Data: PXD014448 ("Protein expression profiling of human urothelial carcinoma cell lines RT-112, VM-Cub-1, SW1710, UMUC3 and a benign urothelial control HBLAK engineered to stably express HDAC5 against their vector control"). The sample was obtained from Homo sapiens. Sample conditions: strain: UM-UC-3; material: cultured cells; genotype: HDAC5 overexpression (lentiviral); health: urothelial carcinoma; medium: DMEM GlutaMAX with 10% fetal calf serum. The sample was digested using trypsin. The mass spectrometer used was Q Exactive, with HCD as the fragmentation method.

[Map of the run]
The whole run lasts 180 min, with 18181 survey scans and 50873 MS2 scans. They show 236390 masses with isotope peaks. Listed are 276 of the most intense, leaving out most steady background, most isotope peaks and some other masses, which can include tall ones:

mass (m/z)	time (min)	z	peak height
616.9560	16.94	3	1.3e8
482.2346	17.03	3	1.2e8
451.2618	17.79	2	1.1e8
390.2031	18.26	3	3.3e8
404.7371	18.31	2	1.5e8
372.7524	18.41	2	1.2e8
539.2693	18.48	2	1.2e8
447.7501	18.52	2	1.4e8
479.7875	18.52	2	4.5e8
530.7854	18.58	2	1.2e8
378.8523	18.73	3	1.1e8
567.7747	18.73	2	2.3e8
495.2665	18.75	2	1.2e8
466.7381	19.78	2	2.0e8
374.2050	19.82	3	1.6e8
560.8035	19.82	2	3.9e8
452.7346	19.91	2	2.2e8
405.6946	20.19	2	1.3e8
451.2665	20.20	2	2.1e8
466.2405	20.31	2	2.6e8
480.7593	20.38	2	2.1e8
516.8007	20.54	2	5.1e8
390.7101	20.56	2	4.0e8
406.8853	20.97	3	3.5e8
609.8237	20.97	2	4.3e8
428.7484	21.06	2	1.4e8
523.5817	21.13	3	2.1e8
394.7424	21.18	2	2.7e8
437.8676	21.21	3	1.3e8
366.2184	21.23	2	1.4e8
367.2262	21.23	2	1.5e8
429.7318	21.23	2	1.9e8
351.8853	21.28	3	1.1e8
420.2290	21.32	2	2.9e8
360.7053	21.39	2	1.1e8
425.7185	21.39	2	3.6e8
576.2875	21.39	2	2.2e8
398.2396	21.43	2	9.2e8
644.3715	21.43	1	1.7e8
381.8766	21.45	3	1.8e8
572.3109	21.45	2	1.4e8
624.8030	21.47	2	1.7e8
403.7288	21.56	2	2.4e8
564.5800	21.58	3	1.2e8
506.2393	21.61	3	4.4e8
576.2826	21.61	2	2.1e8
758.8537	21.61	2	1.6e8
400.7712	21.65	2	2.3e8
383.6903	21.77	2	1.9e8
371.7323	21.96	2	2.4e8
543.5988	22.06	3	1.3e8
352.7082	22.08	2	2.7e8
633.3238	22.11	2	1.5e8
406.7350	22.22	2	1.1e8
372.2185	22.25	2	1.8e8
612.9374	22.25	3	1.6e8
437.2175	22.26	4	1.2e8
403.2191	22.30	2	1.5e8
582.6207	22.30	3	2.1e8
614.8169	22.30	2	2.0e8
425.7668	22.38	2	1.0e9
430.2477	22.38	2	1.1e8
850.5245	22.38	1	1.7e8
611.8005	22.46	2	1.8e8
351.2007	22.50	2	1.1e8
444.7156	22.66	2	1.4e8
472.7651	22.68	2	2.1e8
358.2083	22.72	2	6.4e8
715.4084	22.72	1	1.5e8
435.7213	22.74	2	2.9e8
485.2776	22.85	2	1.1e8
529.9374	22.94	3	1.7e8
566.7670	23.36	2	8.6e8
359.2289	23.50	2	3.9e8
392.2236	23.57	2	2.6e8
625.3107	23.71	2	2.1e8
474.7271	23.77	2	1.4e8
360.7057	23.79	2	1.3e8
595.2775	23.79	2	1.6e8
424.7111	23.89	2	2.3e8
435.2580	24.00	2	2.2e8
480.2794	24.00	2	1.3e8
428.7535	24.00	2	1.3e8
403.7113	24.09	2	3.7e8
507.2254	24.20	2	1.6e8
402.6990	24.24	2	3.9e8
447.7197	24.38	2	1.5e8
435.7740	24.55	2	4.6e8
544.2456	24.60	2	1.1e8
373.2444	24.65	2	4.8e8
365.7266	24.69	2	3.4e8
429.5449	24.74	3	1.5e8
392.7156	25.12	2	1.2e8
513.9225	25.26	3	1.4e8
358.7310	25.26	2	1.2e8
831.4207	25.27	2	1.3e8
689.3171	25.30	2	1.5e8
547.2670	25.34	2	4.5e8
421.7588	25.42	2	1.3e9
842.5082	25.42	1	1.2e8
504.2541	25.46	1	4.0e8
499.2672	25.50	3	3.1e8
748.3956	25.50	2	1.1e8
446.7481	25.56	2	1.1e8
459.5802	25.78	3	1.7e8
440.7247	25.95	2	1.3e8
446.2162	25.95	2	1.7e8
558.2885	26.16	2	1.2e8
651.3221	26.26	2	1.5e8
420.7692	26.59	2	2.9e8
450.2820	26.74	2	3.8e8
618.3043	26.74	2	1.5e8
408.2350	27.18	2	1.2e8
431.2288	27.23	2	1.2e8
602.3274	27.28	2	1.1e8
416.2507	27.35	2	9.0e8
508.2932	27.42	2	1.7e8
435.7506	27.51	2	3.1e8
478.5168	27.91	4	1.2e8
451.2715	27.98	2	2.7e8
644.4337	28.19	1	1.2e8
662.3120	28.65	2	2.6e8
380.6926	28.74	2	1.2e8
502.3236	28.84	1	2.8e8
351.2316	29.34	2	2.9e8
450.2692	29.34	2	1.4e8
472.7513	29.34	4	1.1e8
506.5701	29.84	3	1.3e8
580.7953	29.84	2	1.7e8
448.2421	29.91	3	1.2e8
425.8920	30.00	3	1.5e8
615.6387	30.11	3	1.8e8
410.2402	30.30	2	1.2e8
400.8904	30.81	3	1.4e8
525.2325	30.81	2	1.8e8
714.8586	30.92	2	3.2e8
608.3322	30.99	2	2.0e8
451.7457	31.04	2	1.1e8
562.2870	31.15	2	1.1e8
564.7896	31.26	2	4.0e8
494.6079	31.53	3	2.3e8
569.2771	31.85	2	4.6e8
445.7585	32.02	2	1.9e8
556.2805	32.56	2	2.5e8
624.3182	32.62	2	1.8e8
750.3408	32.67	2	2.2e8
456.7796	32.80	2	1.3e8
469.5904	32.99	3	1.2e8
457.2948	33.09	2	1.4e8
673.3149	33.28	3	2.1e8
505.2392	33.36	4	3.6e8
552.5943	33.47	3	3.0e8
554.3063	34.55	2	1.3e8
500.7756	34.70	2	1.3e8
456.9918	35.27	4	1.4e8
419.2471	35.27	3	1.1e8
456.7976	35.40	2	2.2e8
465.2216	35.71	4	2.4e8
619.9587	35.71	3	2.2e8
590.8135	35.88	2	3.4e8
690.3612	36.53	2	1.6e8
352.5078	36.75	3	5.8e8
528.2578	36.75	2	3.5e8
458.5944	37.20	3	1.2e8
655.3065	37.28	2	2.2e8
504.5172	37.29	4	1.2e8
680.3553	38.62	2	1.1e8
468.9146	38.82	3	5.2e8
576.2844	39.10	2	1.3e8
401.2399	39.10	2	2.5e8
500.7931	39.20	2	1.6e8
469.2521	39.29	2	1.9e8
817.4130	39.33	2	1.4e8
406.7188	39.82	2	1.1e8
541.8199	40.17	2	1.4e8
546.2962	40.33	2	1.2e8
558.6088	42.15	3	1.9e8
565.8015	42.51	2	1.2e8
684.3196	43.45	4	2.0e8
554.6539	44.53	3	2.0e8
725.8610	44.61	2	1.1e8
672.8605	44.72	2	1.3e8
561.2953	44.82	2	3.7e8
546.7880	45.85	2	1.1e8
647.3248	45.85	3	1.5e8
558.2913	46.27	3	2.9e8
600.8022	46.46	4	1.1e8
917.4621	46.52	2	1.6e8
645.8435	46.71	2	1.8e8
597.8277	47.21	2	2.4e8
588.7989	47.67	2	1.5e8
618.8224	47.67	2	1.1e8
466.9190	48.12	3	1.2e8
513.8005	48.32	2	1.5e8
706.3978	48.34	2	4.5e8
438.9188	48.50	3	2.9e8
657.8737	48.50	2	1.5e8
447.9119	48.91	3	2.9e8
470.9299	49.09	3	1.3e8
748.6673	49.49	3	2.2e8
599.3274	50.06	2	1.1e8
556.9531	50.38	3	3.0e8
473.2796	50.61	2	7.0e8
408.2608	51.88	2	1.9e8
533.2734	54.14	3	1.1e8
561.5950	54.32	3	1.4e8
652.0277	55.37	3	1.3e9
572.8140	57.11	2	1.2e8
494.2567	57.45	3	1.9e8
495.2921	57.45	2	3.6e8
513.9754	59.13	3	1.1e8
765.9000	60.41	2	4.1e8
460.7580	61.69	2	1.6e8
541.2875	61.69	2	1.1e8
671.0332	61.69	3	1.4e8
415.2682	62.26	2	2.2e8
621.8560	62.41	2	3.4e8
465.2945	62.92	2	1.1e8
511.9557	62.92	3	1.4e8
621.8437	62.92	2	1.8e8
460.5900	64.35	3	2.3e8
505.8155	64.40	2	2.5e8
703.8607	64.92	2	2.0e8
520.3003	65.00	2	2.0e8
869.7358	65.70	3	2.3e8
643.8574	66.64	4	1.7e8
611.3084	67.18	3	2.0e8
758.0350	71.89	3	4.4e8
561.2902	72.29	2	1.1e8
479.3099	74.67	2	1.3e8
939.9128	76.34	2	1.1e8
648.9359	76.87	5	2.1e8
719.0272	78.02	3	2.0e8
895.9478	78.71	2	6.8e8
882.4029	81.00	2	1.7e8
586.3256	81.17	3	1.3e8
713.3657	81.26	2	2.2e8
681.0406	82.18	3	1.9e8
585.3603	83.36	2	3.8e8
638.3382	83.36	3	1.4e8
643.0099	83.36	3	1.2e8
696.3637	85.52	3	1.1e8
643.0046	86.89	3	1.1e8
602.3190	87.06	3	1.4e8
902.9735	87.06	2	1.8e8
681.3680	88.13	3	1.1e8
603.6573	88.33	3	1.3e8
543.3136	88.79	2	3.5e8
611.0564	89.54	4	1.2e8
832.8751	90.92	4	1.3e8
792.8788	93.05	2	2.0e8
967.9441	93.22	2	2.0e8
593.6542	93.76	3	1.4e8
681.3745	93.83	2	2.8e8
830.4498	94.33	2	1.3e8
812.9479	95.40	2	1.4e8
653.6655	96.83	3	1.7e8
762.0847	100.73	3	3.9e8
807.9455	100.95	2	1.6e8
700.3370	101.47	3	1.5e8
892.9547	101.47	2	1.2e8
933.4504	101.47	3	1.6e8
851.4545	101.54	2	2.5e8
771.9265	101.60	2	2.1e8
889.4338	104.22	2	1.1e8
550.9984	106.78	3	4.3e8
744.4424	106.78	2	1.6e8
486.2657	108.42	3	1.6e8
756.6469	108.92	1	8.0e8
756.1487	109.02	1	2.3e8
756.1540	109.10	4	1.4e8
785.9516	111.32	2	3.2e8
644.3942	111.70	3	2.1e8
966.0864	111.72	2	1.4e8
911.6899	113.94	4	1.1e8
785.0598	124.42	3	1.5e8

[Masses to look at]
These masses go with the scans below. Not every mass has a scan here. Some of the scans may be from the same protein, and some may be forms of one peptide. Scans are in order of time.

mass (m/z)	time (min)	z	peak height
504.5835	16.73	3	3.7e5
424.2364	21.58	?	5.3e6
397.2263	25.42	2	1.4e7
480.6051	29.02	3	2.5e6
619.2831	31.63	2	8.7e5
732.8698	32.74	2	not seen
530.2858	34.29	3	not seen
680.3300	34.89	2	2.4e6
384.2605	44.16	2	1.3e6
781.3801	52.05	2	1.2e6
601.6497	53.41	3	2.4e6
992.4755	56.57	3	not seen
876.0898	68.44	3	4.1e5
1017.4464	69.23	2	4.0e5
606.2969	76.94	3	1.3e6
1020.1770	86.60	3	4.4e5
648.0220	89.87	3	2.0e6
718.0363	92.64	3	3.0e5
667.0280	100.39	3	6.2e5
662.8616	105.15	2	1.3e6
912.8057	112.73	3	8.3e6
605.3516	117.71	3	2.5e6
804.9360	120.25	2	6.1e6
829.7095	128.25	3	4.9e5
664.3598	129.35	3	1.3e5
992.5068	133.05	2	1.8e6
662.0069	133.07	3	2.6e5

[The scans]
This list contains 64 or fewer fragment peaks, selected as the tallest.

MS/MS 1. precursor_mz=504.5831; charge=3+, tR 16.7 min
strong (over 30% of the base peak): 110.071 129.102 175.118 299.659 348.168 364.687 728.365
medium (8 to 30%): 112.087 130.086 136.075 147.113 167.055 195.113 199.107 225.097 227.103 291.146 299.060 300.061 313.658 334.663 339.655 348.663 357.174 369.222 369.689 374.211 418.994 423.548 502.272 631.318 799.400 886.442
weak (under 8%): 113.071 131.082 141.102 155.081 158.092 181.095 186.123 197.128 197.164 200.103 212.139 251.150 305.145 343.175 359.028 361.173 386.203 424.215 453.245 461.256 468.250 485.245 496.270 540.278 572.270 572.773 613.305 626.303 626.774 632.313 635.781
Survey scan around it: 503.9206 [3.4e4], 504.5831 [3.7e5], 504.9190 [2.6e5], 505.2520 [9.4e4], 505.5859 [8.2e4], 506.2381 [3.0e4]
Peak annotations:
175.118: y1
374.211: y3
502.272: y4
631.318: y5
728.365: y6
364.687: y6++
799.400: y7
886.442: y8
635.781: y11++
626.303: b5
313.658: b5++
357.174: b6++
158.092: y1-NH3
485.245: y4-NH3
613.305: y5-H2O
626.774: y11-H2O++
305.145: b5-NH3++
348.168: b6-H2O++
348.663: b6-NH3++
199.107: internal PE-CO
200.103: internal QA
225.097: internal SH
227.103: internal PE
110.071: immonium H
112.087: immonium R-NH3
Peptide matches: {"KIC(cam)SHSAPEQQAR": "99%"}

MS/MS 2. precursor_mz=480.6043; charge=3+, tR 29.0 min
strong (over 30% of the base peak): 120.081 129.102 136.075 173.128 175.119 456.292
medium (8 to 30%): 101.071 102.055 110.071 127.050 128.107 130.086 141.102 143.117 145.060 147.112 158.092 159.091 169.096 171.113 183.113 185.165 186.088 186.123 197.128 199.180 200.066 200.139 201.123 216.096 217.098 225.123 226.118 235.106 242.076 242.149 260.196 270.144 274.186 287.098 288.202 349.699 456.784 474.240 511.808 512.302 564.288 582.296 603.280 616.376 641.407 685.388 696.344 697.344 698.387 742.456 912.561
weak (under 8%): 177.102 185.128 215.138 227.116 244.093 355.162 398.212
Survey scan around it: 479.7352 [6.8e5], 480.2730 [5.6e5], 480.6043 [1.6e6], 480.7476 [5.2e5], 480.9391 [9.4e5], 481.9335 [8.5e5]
Peak annotations:
175.119: y1
742.456: y6
912.561: y8
456.784: y8++
158.092: y1-NH3
Peptide matches: {"GPPSTSLGASRRPR via the M+1 peak": "25%"}

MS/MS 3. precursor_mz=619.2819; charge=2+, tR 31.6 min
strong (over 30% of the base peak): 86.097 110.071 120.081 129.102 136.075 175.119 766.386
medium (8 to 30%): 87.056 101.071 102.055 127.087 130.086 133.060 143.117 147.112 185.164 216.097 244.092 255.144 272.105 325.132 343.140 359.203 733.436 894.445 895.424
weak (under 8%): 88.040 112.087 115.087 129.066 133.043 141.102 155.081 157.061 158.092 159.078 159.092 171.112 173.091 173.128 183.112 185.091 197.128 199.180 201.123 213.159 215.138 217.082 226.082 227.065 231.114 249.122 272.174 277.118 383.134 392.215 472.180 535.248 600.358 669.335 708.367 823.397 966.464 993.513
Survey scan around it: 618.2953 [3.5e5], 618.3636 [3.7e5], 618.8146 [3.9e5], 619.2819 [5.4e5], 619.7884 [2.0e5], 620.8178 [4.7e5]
Peak annotations:
175.119: y1
272.174: y2
669.335: y5
766.386: y6
895.424: y7
966.464: y8
272.105: b2
343.140: b3
472.180: b4
158.092: y1-NH3
255.144: y2-NH3
325.132: b3-H2O
102.055: immonium E
112.087: immonium R-NH3
120.081: immonium F
136.075: immonium Y
Peptide matches: {"C(pyrocam)KAEPSFYPR": "65%"}

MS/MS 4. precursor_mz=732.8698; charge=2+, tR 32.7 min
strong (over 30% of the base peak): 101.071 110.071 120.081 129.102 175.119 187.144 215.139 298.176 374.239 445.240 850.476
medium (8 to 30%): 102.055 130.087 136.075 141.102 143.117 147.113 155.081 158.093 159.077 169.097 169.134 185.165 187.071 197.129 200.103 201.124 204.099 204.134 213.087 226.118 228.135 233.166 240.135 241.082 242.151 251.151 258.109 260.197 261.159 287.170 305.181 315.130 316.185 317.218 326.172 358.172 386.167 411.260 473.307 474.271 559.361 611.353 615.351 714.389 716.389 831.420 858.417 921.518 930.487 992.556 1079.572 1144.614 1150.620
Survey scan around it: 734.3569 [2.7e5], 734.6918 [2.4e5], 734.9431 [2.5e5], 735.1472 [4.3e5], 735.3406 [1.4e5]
Peak annotations:
175.119: y1
611.353: y5
850.476: y8
921.518: y9
992.556: y10
1079.572: y11
1150.620: y12
187.071: b2
315.130: b3
386.167: b4
158.093: y1-NH3
159.077: a2
358.172: a4
240.135: internal AAP
101.071: immonium Q
102.055: immonium E
Peptide matches: {"DAQASAAPAAPLPER": "90%"}

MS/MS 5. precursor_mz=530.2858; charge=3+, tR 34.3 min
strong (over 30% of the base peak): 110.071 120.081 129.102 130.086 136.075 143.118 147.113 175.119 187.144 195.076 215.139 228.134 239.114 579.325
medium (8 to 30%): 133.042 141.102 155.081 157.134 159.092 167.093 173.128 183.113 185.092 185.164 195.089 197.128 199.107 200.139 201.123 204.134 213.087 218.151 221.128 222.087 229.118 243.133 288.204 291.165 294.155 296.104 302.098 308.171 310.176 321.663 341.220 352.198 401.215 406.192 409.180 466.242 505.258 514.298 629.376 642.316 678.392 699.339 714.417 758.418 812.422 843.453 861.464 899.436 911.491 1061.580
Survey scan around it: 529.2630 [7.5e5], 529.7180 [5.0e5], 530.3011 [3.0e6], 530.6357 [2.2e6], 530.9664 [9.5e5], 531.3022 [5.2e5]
Peak annotations:
147.113: y1
218.151: y2
861.464: y8
1061.580: y10
243.133: b2
129.102: y1-H2O
130.086: y1-NH3
200.139: y2-H2O
201.123: y2-NH3
843.453: y8-H2O
579.325: y11-NH3++
215.139: a2
Peptide matches: {"LEGDLSLADKEVTAK": "90%"}

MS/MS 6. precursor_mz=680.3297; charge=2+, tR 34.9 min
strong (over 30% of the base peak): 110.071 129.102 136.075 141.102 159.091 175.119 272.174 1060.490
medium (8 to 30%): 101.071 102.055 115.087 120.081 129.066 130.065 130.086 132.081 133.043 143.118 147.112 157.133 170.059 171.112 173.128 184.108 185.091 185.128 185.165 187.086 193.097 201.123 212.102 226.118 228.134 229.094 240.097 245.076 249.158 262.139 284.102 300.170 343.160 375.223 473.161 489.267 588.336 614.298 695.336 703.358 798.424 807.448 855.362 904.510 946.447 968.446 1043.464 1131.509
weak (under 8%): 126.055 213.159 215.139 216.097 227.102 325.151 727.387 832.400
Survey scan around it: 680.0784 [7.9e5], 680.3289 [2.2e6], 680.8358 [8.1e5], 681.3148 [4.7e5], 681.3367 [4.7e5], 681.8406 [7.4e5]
Peak annotations:
147.112: y1
262.139: y2
375.223: y3
489.267: y4
588.336: y5
703.358: y6
832.400: y7
946.447: y8
1060.490: y9
300.170: b2
129.102: y1-H2O
130.086: y1-NH3
1043.464: y9-NH3
272.174: a2
343.160: internal NLD
473.161: internal NNED
102.055: immonium E
159.091: immonium W
Peptide matches: {"IWNNEDVNLDK": "99%"}

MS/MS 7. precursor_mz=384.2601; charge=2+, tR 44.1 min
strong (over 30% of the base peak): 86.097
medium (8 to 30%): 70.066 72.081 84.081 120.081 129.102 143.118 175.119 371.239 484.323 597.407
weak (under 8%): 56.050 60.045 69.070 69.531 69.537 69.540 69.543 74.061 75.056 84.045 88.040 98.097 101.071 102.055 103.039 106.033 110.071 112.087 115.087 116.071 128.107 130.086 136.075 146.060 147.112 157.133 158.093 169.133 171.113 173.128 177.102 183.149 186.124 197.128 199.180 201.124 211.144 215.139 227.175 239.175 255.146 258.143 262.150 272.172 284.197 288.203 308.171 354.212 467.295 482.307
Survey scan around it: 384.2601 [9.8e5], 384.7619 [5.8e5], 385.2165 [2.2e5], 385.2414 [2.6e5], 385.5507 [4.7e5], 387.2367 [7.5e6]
Peak annotations:
175.119: y1
371.239: y3
484.323: y4
597.407: y5
171.113: b2
284.197: b3
158.093: y1-NH3
354.212: y3-NH3
467.295: y4-NH3
143.118: a2
169.133: internal PV-CO
183.149: internal LP-CO
197.128: internal PV
199.180: internal LI-CO
211.144: internal LP
227.175: internal LI
70.066: immonium P
72.081: immonium V
86.097: immonium L/I
112.087: immonium R-NH3
Peptide matches: {"GLILPVR": "80%"}

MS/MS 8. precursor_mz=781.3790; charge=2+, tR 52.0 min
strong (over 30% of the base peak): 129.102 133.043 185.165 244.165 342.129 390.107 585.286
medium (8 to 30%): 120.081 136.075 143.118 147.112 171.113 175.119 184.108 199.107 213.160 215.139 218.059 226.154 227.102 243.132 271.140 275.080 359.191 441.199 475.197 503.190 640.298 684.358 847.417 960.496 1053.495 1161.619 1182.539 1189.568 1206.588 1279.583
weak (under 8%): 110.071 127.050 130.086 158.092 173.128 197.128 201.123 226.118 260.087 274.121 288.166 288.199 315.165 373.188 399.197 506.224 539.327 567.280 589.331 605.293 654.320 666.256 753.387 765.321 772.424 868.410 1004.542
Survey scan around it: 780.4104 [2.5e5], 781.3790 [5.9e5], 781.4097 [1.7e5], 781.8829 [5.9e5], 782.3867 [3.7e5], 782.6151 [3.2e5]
Peak annotations:
147.112: y1
244.165: y2
359.191: y3
585.286: y5
684.358: y6
847.417: y7
960.496: y8
1189.568: y11
213.160: b2
373.188: b3
129.102: y1-H2O
130.086: y1-NH3
226.154: y2-H2O
567.280: y5-H2O
185.165: a2
275.080: internal C(cam)GG
342.129: internal PED
390.107: internal C(cam)GGD
441.199: internal VPED
133.043: immonium C(cam)
136.075: immonium Y
Peptide matches: {"VLC(cam)GGDIYVPEDPK": "99%"}

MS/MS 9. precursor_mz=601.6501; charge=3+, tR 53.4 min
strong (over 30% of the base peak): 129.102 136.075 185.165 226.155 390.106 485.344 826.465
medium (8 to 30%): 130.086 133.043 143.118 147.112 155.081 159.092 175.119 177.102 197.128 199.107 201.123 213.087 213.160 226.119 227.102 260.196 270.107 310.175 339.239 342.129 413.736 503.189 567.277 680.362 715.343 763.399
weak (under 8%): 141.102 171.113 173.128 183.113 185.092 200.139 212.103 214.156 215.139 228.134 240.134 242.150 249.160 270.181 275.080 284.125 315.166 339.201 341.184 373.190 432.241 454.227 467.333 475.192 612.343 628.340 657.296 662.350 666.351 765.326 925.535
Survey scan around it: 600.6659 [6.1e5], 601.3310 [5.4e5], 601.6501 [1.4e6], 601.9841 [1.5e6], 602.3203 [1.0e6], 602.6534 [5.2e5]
Against scan 8, this peptide measures about 241.19 Da heavier. Recurring here: that scan's b2, b3 and y1. Moved by the same mass: that scan's y2 to 485.344 (y4 here), y5 to 826.465 (y7 here), y6 to 925.535 (y8 here).
Peak annotations:
147.112: y1
260.196: y2
485.344: y4
826.465: y7
413.736: y7++
925.535: y8
213.160: b2
373.190: b3
715.343: b7
129.102: y1-H2O
130.086: y1-NH3
467.333: y4-H2O
185.165: a2
185.092: internal DP-CO
197.128: internal VP
199.107: internal PE-CO
213.087: internal DP
226.155: internal PK
227.102: internal PE
275.080: internal C(cam)GG
339.239: internal PKL
341.184: internal DPK
342.129: internal PED
390.106: internal C(cam)GGD
567.277: internal PEDPK
680.362: internal PEDPKL
133.043: immonium C(cam)
136.075: immonium Y
Peptide matches: {"VLC(cam)GGDIYVPEDPKLK": "99%"}

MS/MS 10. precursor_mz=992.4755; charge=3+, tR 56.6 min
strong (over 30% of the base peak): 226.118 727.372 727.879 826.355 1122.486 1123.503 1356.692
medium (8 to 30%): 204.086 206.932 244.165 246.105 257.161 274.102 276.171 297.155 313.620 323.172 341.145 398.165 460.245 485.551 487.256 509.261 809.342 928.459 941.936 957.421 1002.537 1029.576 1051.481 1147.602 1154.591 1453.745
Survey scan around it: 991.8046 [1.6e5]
Peak annotations:
1002.537: y9
1356.692: y13
1453.745: y14
727.372: y14++
226.118: b4++
826.355: b7
1051.481: b9
1122.486: b10
257.161: y2-H2O
297.155: internal PQA
323.172: internal PPGA
341.145: internal PQD
398.165: internal PQDG
727.879: y14++ isotope
Peptide matches: {"IAHENTC(cam)PQAPQDGPPGAEEAALETLQK via the M+3 peak": "85%"}

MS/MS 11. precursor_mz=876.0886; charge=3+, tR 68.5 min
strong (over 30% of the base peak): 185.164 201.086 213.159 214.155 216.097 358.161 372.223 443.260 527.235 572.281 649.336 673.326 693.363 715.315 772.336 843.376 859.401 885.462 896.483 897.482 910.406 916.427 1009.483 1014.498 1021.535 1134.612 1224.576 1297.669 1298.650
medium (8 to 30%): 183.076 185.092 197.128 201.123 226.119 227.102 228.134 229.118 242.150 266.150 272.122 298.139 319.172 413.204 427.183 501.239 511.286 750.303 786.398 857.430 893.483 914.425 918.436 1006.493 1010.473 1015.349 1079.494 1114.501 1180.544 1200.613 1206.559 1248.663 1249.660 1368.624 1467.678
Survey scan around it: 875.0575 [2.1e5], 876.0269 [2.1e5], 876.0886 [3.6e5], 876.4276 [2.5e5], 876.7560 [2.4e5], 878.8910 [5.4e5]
Peak annotations:
372.223: y4
443.260: y5
786.398: y8
885.462: y9
1014.498: y10
1200.613: y12
1297.669: y13
649.336: y13++
1114.501: b10
201.123: y2-NH3
298.139: b3-H2O
Peptide matches: {"TDVM(cam)APDVEVSQPSVEVDVEAPGAK": "20%", "TDVMAPDVE(cam)VSQPSVEVDVEAPGAK": "10%", "TDVMAPD(cam)VEVSQPSVEVDVEAPGAK": "5%"}

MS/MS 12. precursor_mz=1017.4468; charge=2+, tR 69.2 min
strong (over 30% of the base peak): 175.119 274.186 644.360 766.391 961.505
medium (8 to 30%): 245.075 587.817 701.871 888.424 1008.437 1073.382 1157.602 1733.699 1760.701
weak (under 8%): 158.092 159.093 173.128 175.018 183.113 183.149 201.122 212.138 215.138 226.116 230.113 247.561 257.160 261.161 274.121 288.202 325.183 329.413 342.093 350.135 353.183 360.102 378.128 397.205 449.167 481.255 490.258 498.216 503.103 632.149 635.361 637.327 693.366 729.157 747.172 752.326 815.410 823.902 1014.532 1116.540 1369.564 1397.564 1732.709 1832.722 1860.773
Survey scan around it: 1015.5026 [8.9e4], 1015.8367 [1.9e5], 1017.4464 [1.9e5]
Peak annotations:
175.119: y1
274.186: y2
490.258: y4
637.327: y5
961.505: y8
481.255: y8++
587.817: y10++
644.360: y11++
701.871: y12++
766.391: y13++
823.902: y14++
888.424: y15++
503.103: b4
632.149: b5
747.172: b6
1073.382: b9
1397.564: b12
1760.701: b15
158.092: y1-NH3
257.160: y2-NH3
1157.602: y10-NH3
635.361: y11-H2O++
693.366: y12-NH3++
729.157: b6-H2O
1369.564: a12
1732.709: a15
1008.437: p-H2O++
226.116: internal PQ
245.075: internal DE
325.183: internal PQV
342.093: internal DED-H2O
360.102: internal DED
1733.699: a15 isotope
Peptide matches: {"C(pyrocam)DEDEDIGRPQVFSEVR": "75%"}

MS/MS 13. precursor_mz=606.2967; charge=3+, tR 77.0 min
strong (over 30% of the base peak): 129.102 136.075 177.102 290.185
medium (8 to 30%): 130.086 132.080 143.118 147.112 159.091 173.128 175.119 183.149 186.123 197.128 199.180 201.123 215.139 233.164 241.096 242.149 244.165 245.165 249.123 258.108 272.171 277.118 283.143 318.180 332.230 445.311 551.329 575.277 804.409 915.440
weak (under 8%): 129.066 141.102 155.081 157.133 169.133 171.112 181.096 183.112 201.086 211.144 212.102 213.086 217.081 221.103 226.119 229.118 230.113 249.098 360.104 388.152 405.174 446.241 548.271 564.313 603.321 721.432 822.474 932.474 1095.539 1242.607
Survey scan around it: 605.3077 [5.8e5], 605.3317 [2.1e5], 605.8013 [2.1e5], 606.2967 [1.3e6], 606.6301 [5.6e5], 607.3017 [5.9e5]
Peak annotations:
147.112: y1
332.230: y3
445.311: y4
804.409: y7
932.474: y8
1095.539: y9
548.271: y9++
1242.607: y10
318.180: b2
446.241: b3
575.277: b4
129.102: y1-H2O
130.086: y1-NH3
915.440: y8-NH3
177.102: a1
290.185: a2
143.118: internal LG-CO
171.112: internal LG
186.123: internal GK
230.113: internal QE-CO
242.149: internal LQ
249.123: internal EF-CO
258.108: internal QE
277.118: internal EF
360.104: internal DDE
136.075: immonium Y
Peptide matches: {"(cam)-FLQEFYQDDELGKK": "70%"}

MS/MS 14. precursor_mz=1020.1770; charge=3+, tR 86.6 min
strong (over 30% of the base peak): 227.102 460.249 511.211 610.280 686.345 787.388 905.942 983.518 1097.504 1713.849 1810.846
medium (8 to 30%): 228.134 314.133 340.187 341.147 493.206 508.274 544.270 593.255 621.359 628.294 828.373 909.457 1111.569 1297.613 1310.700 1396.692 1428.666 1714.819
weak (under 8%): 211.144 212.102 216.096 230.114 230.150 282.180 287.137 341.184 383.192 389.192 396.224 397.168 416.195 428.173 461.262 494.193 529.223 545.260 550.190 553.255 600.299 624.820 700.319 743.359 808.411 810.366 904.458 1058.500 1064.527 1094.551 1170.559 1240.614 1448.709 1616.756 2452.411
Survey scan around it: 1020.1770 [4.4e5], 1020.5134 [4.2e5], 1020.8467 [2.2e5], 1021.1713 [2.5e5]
Peak annotations:
460.249: y4
686.345: y6
787.388: y7
983.518: y9
1111.569: y10
1240.614: y11
1616.756: y15
1713.849: y16
1810.846: y17
905.942: y17++
212.102: b2
341.147: b3
428.173: b4
529.223: b5
628.294: b6
909.457: b9
1094.551: y10-NH3
511.211: b5-H2O
610.280: b6-H2O
600.299: a6
211.144: internal PI
227.102: internal PE
282.180: internal PIA
314.133: internal PES
340.187: internal PEL
383.192: internal PPST
508.274: internal PIAPE
621.359: internal PIAPEL
Peptide matches: {"NPESTVPIAPELPPSTSTEQPVTPEPTSR": "99%"}

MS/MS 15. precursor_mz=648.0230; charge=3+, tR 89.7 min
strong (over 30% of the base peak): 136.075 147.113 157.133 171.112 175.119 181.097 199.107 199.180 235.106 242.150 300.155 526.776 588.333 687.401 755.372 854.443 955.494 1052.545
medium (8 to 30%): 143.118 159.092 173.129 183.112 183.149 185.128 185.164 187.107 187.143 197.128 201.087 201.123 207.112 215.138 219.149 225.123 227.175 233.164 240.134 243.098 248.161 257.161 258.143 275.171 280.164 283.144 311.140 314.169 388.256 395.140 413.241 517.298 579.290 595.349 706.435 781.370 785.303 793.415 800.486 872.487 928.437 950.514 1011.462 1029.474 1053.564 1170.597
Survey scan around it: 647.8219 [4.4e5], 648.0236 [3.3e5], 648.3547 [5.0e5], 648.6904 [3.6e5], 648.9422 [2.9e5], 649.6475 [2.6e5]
Peak annotations:
147.113: y1
275.171: y2
388.256: y3
517.298: y4
588.333: y5
687.401: y6
800.486: y7
227.175: b2
781.370: b6
928.437: b7
1029.474: b8
257.161: y2-H2O
258.143: y2-NH3
1011.462: b8-H2O
199.180: a2
300.155: internal VAE
314.169: internal AEL
413.241: internal IVAE
Peptide matches: {"LLC(cam)EHQFTIIVAELQK": "99%"}

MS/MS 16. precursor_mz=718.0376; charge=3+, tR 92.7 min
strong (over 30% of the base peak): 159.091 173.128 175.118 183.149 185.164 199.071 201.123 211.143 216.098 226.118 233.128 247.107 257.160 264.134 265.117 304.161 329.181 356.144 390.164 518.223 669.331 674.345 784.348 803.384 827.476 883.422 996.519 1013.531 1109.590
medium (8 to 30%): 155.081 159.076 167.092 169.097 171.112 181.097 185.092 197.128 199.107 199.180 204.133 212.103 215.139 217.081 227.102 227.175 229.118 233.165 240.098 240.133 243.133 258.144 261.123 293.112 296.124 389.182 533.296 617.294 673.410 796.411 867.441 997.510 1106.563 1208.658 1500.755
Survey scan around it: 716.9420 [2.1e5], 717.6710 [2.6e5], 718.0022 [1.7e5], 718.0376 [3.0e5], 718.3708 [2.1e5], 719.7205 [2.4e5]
Peak annotations:
175.118: y1
304.161: y2
669.331: y5
784.348: y6
883.422: y7
1109.590: y9
1208.658: y10
1500.755: y12
227.102: b2
296.124: b3-H2O
199.107: a2
389.182: internal PQY
518.223: internal PQYE
617.294: internal PQYEV
Peptide matches: {"EPSLPQYEVLIVDEVHER": "99%"}

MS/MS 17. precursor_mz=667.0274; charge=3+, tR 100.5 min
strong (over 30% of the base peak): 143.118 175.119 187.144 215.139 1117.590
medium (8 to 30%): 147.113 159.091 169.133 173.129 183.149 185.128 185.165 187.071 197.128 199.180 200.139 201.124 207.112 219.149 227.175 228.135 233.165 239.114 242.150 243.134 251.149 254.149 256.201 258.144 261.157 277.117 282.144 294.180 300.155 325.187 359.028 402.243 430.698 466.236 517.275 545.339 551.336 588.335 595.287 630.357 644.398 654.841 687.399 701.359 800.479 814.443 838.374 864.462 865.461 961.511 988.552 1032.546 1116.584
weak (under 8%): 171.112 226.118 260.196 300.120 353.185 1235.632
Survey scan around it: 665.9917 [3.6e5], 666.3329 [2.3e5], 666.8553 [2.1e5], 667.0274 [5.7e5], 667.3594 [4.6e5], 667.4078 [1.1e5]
Peak annotations:
147.113: y1
588.335: y5
687.399: y6
800.479: y7
171.112: b1
838.374: b6
258.144: y2-NH3
143.118: a1
256.201: a2
Peptide matches: {"(cam)-LLC(cam)EHQFTIIVAELQK": "30%", "LLC(cam)EH(cam)QFTIIVAELQK": "5%"}

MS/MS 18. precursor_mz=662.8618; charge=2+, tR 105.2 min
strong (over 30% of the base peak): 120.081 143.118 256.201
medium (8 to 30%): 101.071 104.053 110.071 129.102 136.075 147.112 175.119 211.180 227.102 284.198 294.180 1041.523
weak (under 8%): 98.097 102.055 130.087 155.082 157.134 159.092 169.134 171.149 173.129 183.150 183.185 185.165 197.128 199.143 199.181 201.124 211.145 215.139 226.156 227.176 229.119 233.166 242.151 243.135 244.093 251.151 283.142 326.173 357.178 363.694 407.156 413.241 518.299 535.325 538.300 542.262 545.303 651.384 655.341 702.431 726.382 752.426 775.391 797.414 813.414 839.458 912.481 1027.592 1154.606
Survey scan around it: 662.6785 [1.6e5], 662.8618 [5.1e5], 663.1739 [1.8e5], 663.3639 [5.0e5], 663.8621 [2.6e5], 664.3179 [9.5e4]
Peak annotations:
147.112: y1
294.180: y2
535.325: y4
813.414: y6
912.481: y7
1041.523: y8
1154.606: y9
284.198: b2
413.241: b3
129.102: y1-H2O
130.087: y1-NH3
518.299: y4-NH3
143.118: a1
256.201: a2
201.124: internal EV-CO
215.139: internal LE-CO
229.119: internal EV
242.151: internal QL
243.135: internal LE
244.093: internal DQ
357.178: internal DQL
407.156: internal YDQ
101.071: immonium Q
102.055: immonium E
120.081: immonium F
136.075: immonium Y
Peptide matches: {"(cam)-LLEVYDQLFK": "90%"}

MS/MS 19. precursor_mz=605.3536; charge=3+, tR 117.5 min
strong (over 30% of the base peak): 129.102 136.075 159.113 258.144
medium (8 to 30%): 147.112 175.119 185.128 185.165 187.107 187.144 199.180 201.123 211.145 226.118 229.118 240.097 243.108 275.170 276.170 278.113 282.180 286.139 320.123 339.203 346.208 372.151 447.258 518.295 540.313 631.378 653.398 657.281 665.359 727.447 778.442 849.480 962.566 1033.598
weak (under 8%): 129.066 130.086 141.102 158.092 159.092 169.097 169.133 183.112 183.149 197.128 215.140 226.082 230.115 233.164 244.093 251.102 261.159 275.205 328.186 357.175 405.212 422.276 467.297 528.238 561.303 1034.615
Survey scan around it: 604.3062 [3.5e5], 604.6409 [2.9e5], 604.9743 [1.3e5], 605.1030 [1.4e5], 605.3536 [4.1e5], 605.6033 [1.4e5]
Peak annotations:
175.119: y1
727.447: y7
328.186: b3
158.092: y1-NH3
849.480: y15-NH3++
185.165: a2
282.180: internal PAL
136.075: immonium Y
Peptide matches: {"VLDILLEQYPALITGR": "60%"}

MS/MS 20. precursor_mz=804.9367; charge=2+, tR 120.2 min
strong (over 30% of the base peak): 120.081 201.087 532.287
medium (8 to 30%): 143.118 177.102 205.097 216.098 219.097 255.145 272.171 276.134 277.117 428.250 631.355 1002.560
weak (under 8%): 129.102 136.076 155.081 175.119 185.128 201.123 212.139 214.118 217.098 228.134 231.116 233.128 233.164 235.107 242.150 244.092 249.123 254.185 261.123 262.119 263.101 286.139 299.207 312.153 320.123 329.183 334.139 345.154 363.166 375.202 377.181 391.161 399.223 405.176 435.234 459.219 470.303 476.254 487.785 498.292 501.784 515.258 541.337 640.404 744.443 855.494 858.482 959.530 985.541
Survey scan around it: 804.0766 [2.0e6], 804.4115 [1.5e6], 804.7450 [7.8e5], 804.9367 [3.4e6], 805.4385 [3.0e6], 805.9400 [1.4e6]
Peak annotations:
219.097: y2
299.207: b2
428.250: b3
541.337: b4
640.404: b5
855.494: b7
1002.560: b8
501.784: b8++
201.087: y2-H2O
405.176: y4-H2O
985.541: b8-NH3
143.118: a1
177.102: internal GF-CO
185.128: internal LA
201.123: internal VT
205.097: internal GF
216.098: internal TN
242.150: internal LAG
249.123: internal FE-CO
262.119: internal NF
276.134: internal AGF
277.117: internal FE
334.139: internal GFE
345.154: internal TNF-H2O
363.166: internal TNF
375.202: internal NFL
120.081: immonium F
Peptide matches: {"(cam)-LKEIVTNFLAGFEA": "70%"}

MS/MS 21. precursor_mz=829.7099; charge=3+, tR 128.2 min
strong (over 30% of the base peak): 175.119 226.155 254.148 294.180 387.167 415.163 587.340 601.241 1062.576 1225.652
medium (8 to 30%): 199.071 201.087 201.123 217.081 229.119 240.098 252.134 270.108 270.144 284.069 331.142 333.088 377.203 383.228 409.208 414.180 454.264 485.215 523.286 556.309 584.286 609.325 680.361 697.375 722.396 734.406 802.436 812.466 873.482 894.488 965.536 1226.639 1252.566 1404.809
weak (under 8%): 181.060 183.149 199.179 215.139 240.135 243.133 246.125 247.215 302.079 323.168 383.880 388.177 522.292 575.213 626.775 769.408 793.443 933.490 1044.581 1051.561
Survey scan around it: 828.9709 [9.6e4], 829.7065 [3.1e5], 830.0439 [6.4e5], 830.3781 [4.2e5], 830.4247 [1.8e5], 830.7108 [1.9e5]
Peak annotations:
294.180: y2
409.208: y3
522.292: y4
609.325: y5
680.361: y6
793.443: y7
894.488: y8
965.536: y9
1062.576: y10
1225.652: y11
302.079: b3
415.163: b4
601.241: b5
1044.581: y10-H2O
523.286: y10-NH3++
284.069: b3-H2O
387.167: a4
252.134: internal PAT-H2O
270.144: internal PAT
331.142: internal GC(cam)I
333.088: internal DGC(cam)
383.228: internal PATI
454.264: internal PATIA
Peptide matches: {"C(pyrocam)SAIWSEDGC(cam)IYPATIASIDFK": "70%"}

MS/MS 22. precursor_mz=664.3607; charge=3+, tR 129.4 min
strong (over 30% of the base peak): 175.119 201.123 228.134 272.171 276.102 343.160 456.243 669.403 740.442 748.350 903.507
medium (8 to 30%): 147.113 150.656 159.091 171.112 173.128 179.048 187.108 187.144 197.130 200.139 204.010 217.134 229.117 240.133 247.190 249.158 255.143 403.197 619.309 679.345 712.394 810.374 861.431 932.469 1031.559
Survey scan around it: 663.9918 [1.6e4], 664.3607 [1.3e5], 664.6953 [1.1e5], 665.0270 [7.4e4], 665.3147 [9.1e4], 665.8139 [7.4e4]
Peak annotations:
175.119: y1
272.171: y2
669.403: y6
740.442: y7
903.507: y8
1031.559: y9
228.134: b2
343.160: b3
456.243: b4
619.309: b5
748.350: b6
861.431: b7
255.143: y2-NH3
200.139: a2
201.123: internal DL-CO
229.117: internal DL
Peptide matches: {"(cam)-VADLYELVQYAGNIIPR": "75%"}

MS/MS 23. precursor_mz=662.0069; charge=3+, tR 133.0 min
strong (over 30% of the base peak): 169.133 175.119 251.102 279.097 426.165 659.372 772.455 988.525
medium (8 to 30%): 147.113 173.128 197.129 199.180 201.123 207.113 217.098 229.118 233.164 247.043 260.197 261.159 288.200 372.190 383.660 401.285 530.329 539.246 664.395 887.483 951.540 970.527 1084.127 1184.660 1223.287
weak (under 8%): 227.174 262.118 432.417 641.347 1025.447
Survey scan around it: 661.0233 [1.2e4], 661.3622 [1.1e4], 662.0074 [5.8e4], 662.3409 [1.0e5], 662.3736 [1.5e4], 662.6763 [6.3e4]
Peak annotations:
175.119: y1
288.200: y2
401.285: y3
530.329: y4
659.372: y5
772.455: y6
887.483: y7
988.525: y8
1184.660: y10
279.097: b2
426.165: b3
539.246: b4
970.527: y8-H2O
251.102: a2
169.133: internal PV-CO
173.128: internal VT-CO
197.129: internal PV
199.180: internal II-CO
201.123: internal VT
227.174: internal II
229.118: internal DI
233.164: internal FL-CO
261.159: internal FL
262.118: internal FN
Peptide matches: {"DYFLFNPVTDIEEIIR": "99%"}

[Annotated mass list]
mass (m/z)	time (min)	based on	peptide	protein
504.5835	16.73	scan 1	KIC(cam)SHSAPEQQAR	SURF6
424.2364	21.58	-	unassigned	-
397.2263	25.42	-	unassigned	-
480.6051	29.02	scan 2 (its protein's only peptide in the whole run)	GPPSTSLGASRRPR via the M+1 peak (only a guess)	MYO1F, if the peptide is right (rests on one peptide)
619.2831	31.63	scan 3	C(pyrocam)KAEPSFYPR (uncertain)	NOL11, if the peptide is right
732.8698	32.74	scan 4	DAQASAAPAAPLPER	SLC29A1
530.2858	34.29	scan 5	LEGDLSLADKEVTAK	AHNAK2
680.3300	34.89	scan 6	IWNNEDVNLDK	NOL11
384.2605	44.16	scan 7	GLILPVR (uncertain)	TEX10, if the peptide is right
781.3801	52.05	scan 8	VLC(cam)GGDIYVPEDPK	ALDH9A1
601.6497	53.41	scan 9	VLC(cam)GGDIYVPEDPKLK	ALDH9A1
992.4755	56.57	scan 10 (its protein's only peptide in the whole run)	IAHENTC(cam)PQAPQDGPPGAEEAALETLQK via the M+3 peak	DHX34 (rests on one peptide)
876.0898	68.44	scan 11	TDVM(cam)APDVEVSQPSVEVDVEAPGAK (only a guess)	AHNAK2, if the peptide is right
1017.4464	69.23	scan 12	C(pyrocam)DEDEDIGRPQVFSEVR (uncertain)	IGF2R, if the peptide is right
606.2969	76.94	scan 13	(cam)-FLQEFYQDDELGKK (uncertain)	MCM7, if the peptide is right
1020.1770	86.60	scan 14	NPESTVPIAPELPPSTSTEQPVTPEPTSR	MDC1
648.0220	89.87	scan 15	LLC(cam)EHQFTIIVAELQK	NUP155
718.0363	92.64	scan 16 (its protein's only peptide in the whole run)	EPSLPQYEVLIVDEVHER	DHX34 (rests on one peptide)
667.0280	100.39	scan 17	(cam)-LLC(cam)EHQFTIIVAELQK (only a guess)	NUP155, if the peptide is right
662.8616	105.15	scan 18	(cam)-LLEVYDQLFK	NUP155
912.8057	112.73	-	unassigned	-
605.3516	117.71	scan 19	VLDILLEQYPALITGR (uncertain)	TEX10, if the peptide is right
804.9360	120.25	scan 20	(cam)-LKEIVTNFLAGFEA (uncertain)	ATP5F1A, if the peptide is right
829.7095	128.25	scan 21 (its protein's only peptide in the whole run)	C(pyrocam)SAIWSEDGC(cam)IYPATIASIDFK (uncertain)	SMN1, if the peptide is right (rests on one peptide)
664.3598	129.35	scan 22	(cam)-VADLYELVQYAGNIIPR (uncertain)	VPS35, if the peptide is right
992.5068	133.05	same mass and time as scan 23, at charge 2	DYFLFNPVTDIEEIIR	SLC25A24
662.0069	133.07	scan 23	DYFLFNPVTDIEEIIR	SLC25A24

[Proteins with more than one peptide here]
- Scans 8 and 9: 2 peptides of 4-trimethylaminobutyraldehyde dehydrogenase (ALDH9A1, P49189). These scans cover residues 353-368 of its 494 residues.
- Scans 10 and 16: 2 peptides of Probable ATP-dependent RNA helicase DHX34 (DHX34, Q14147). These scans cover residues 267-284 and 1084-1111 of its 1143 residues.
- Scans 15 and 18: 2 peptides of Nuclear pore complex protein Nup155 (NUP155, O75694). These scans cover residues 797-812 and 1299-1308 of its 1391 residues. Scan 17 may belong here too.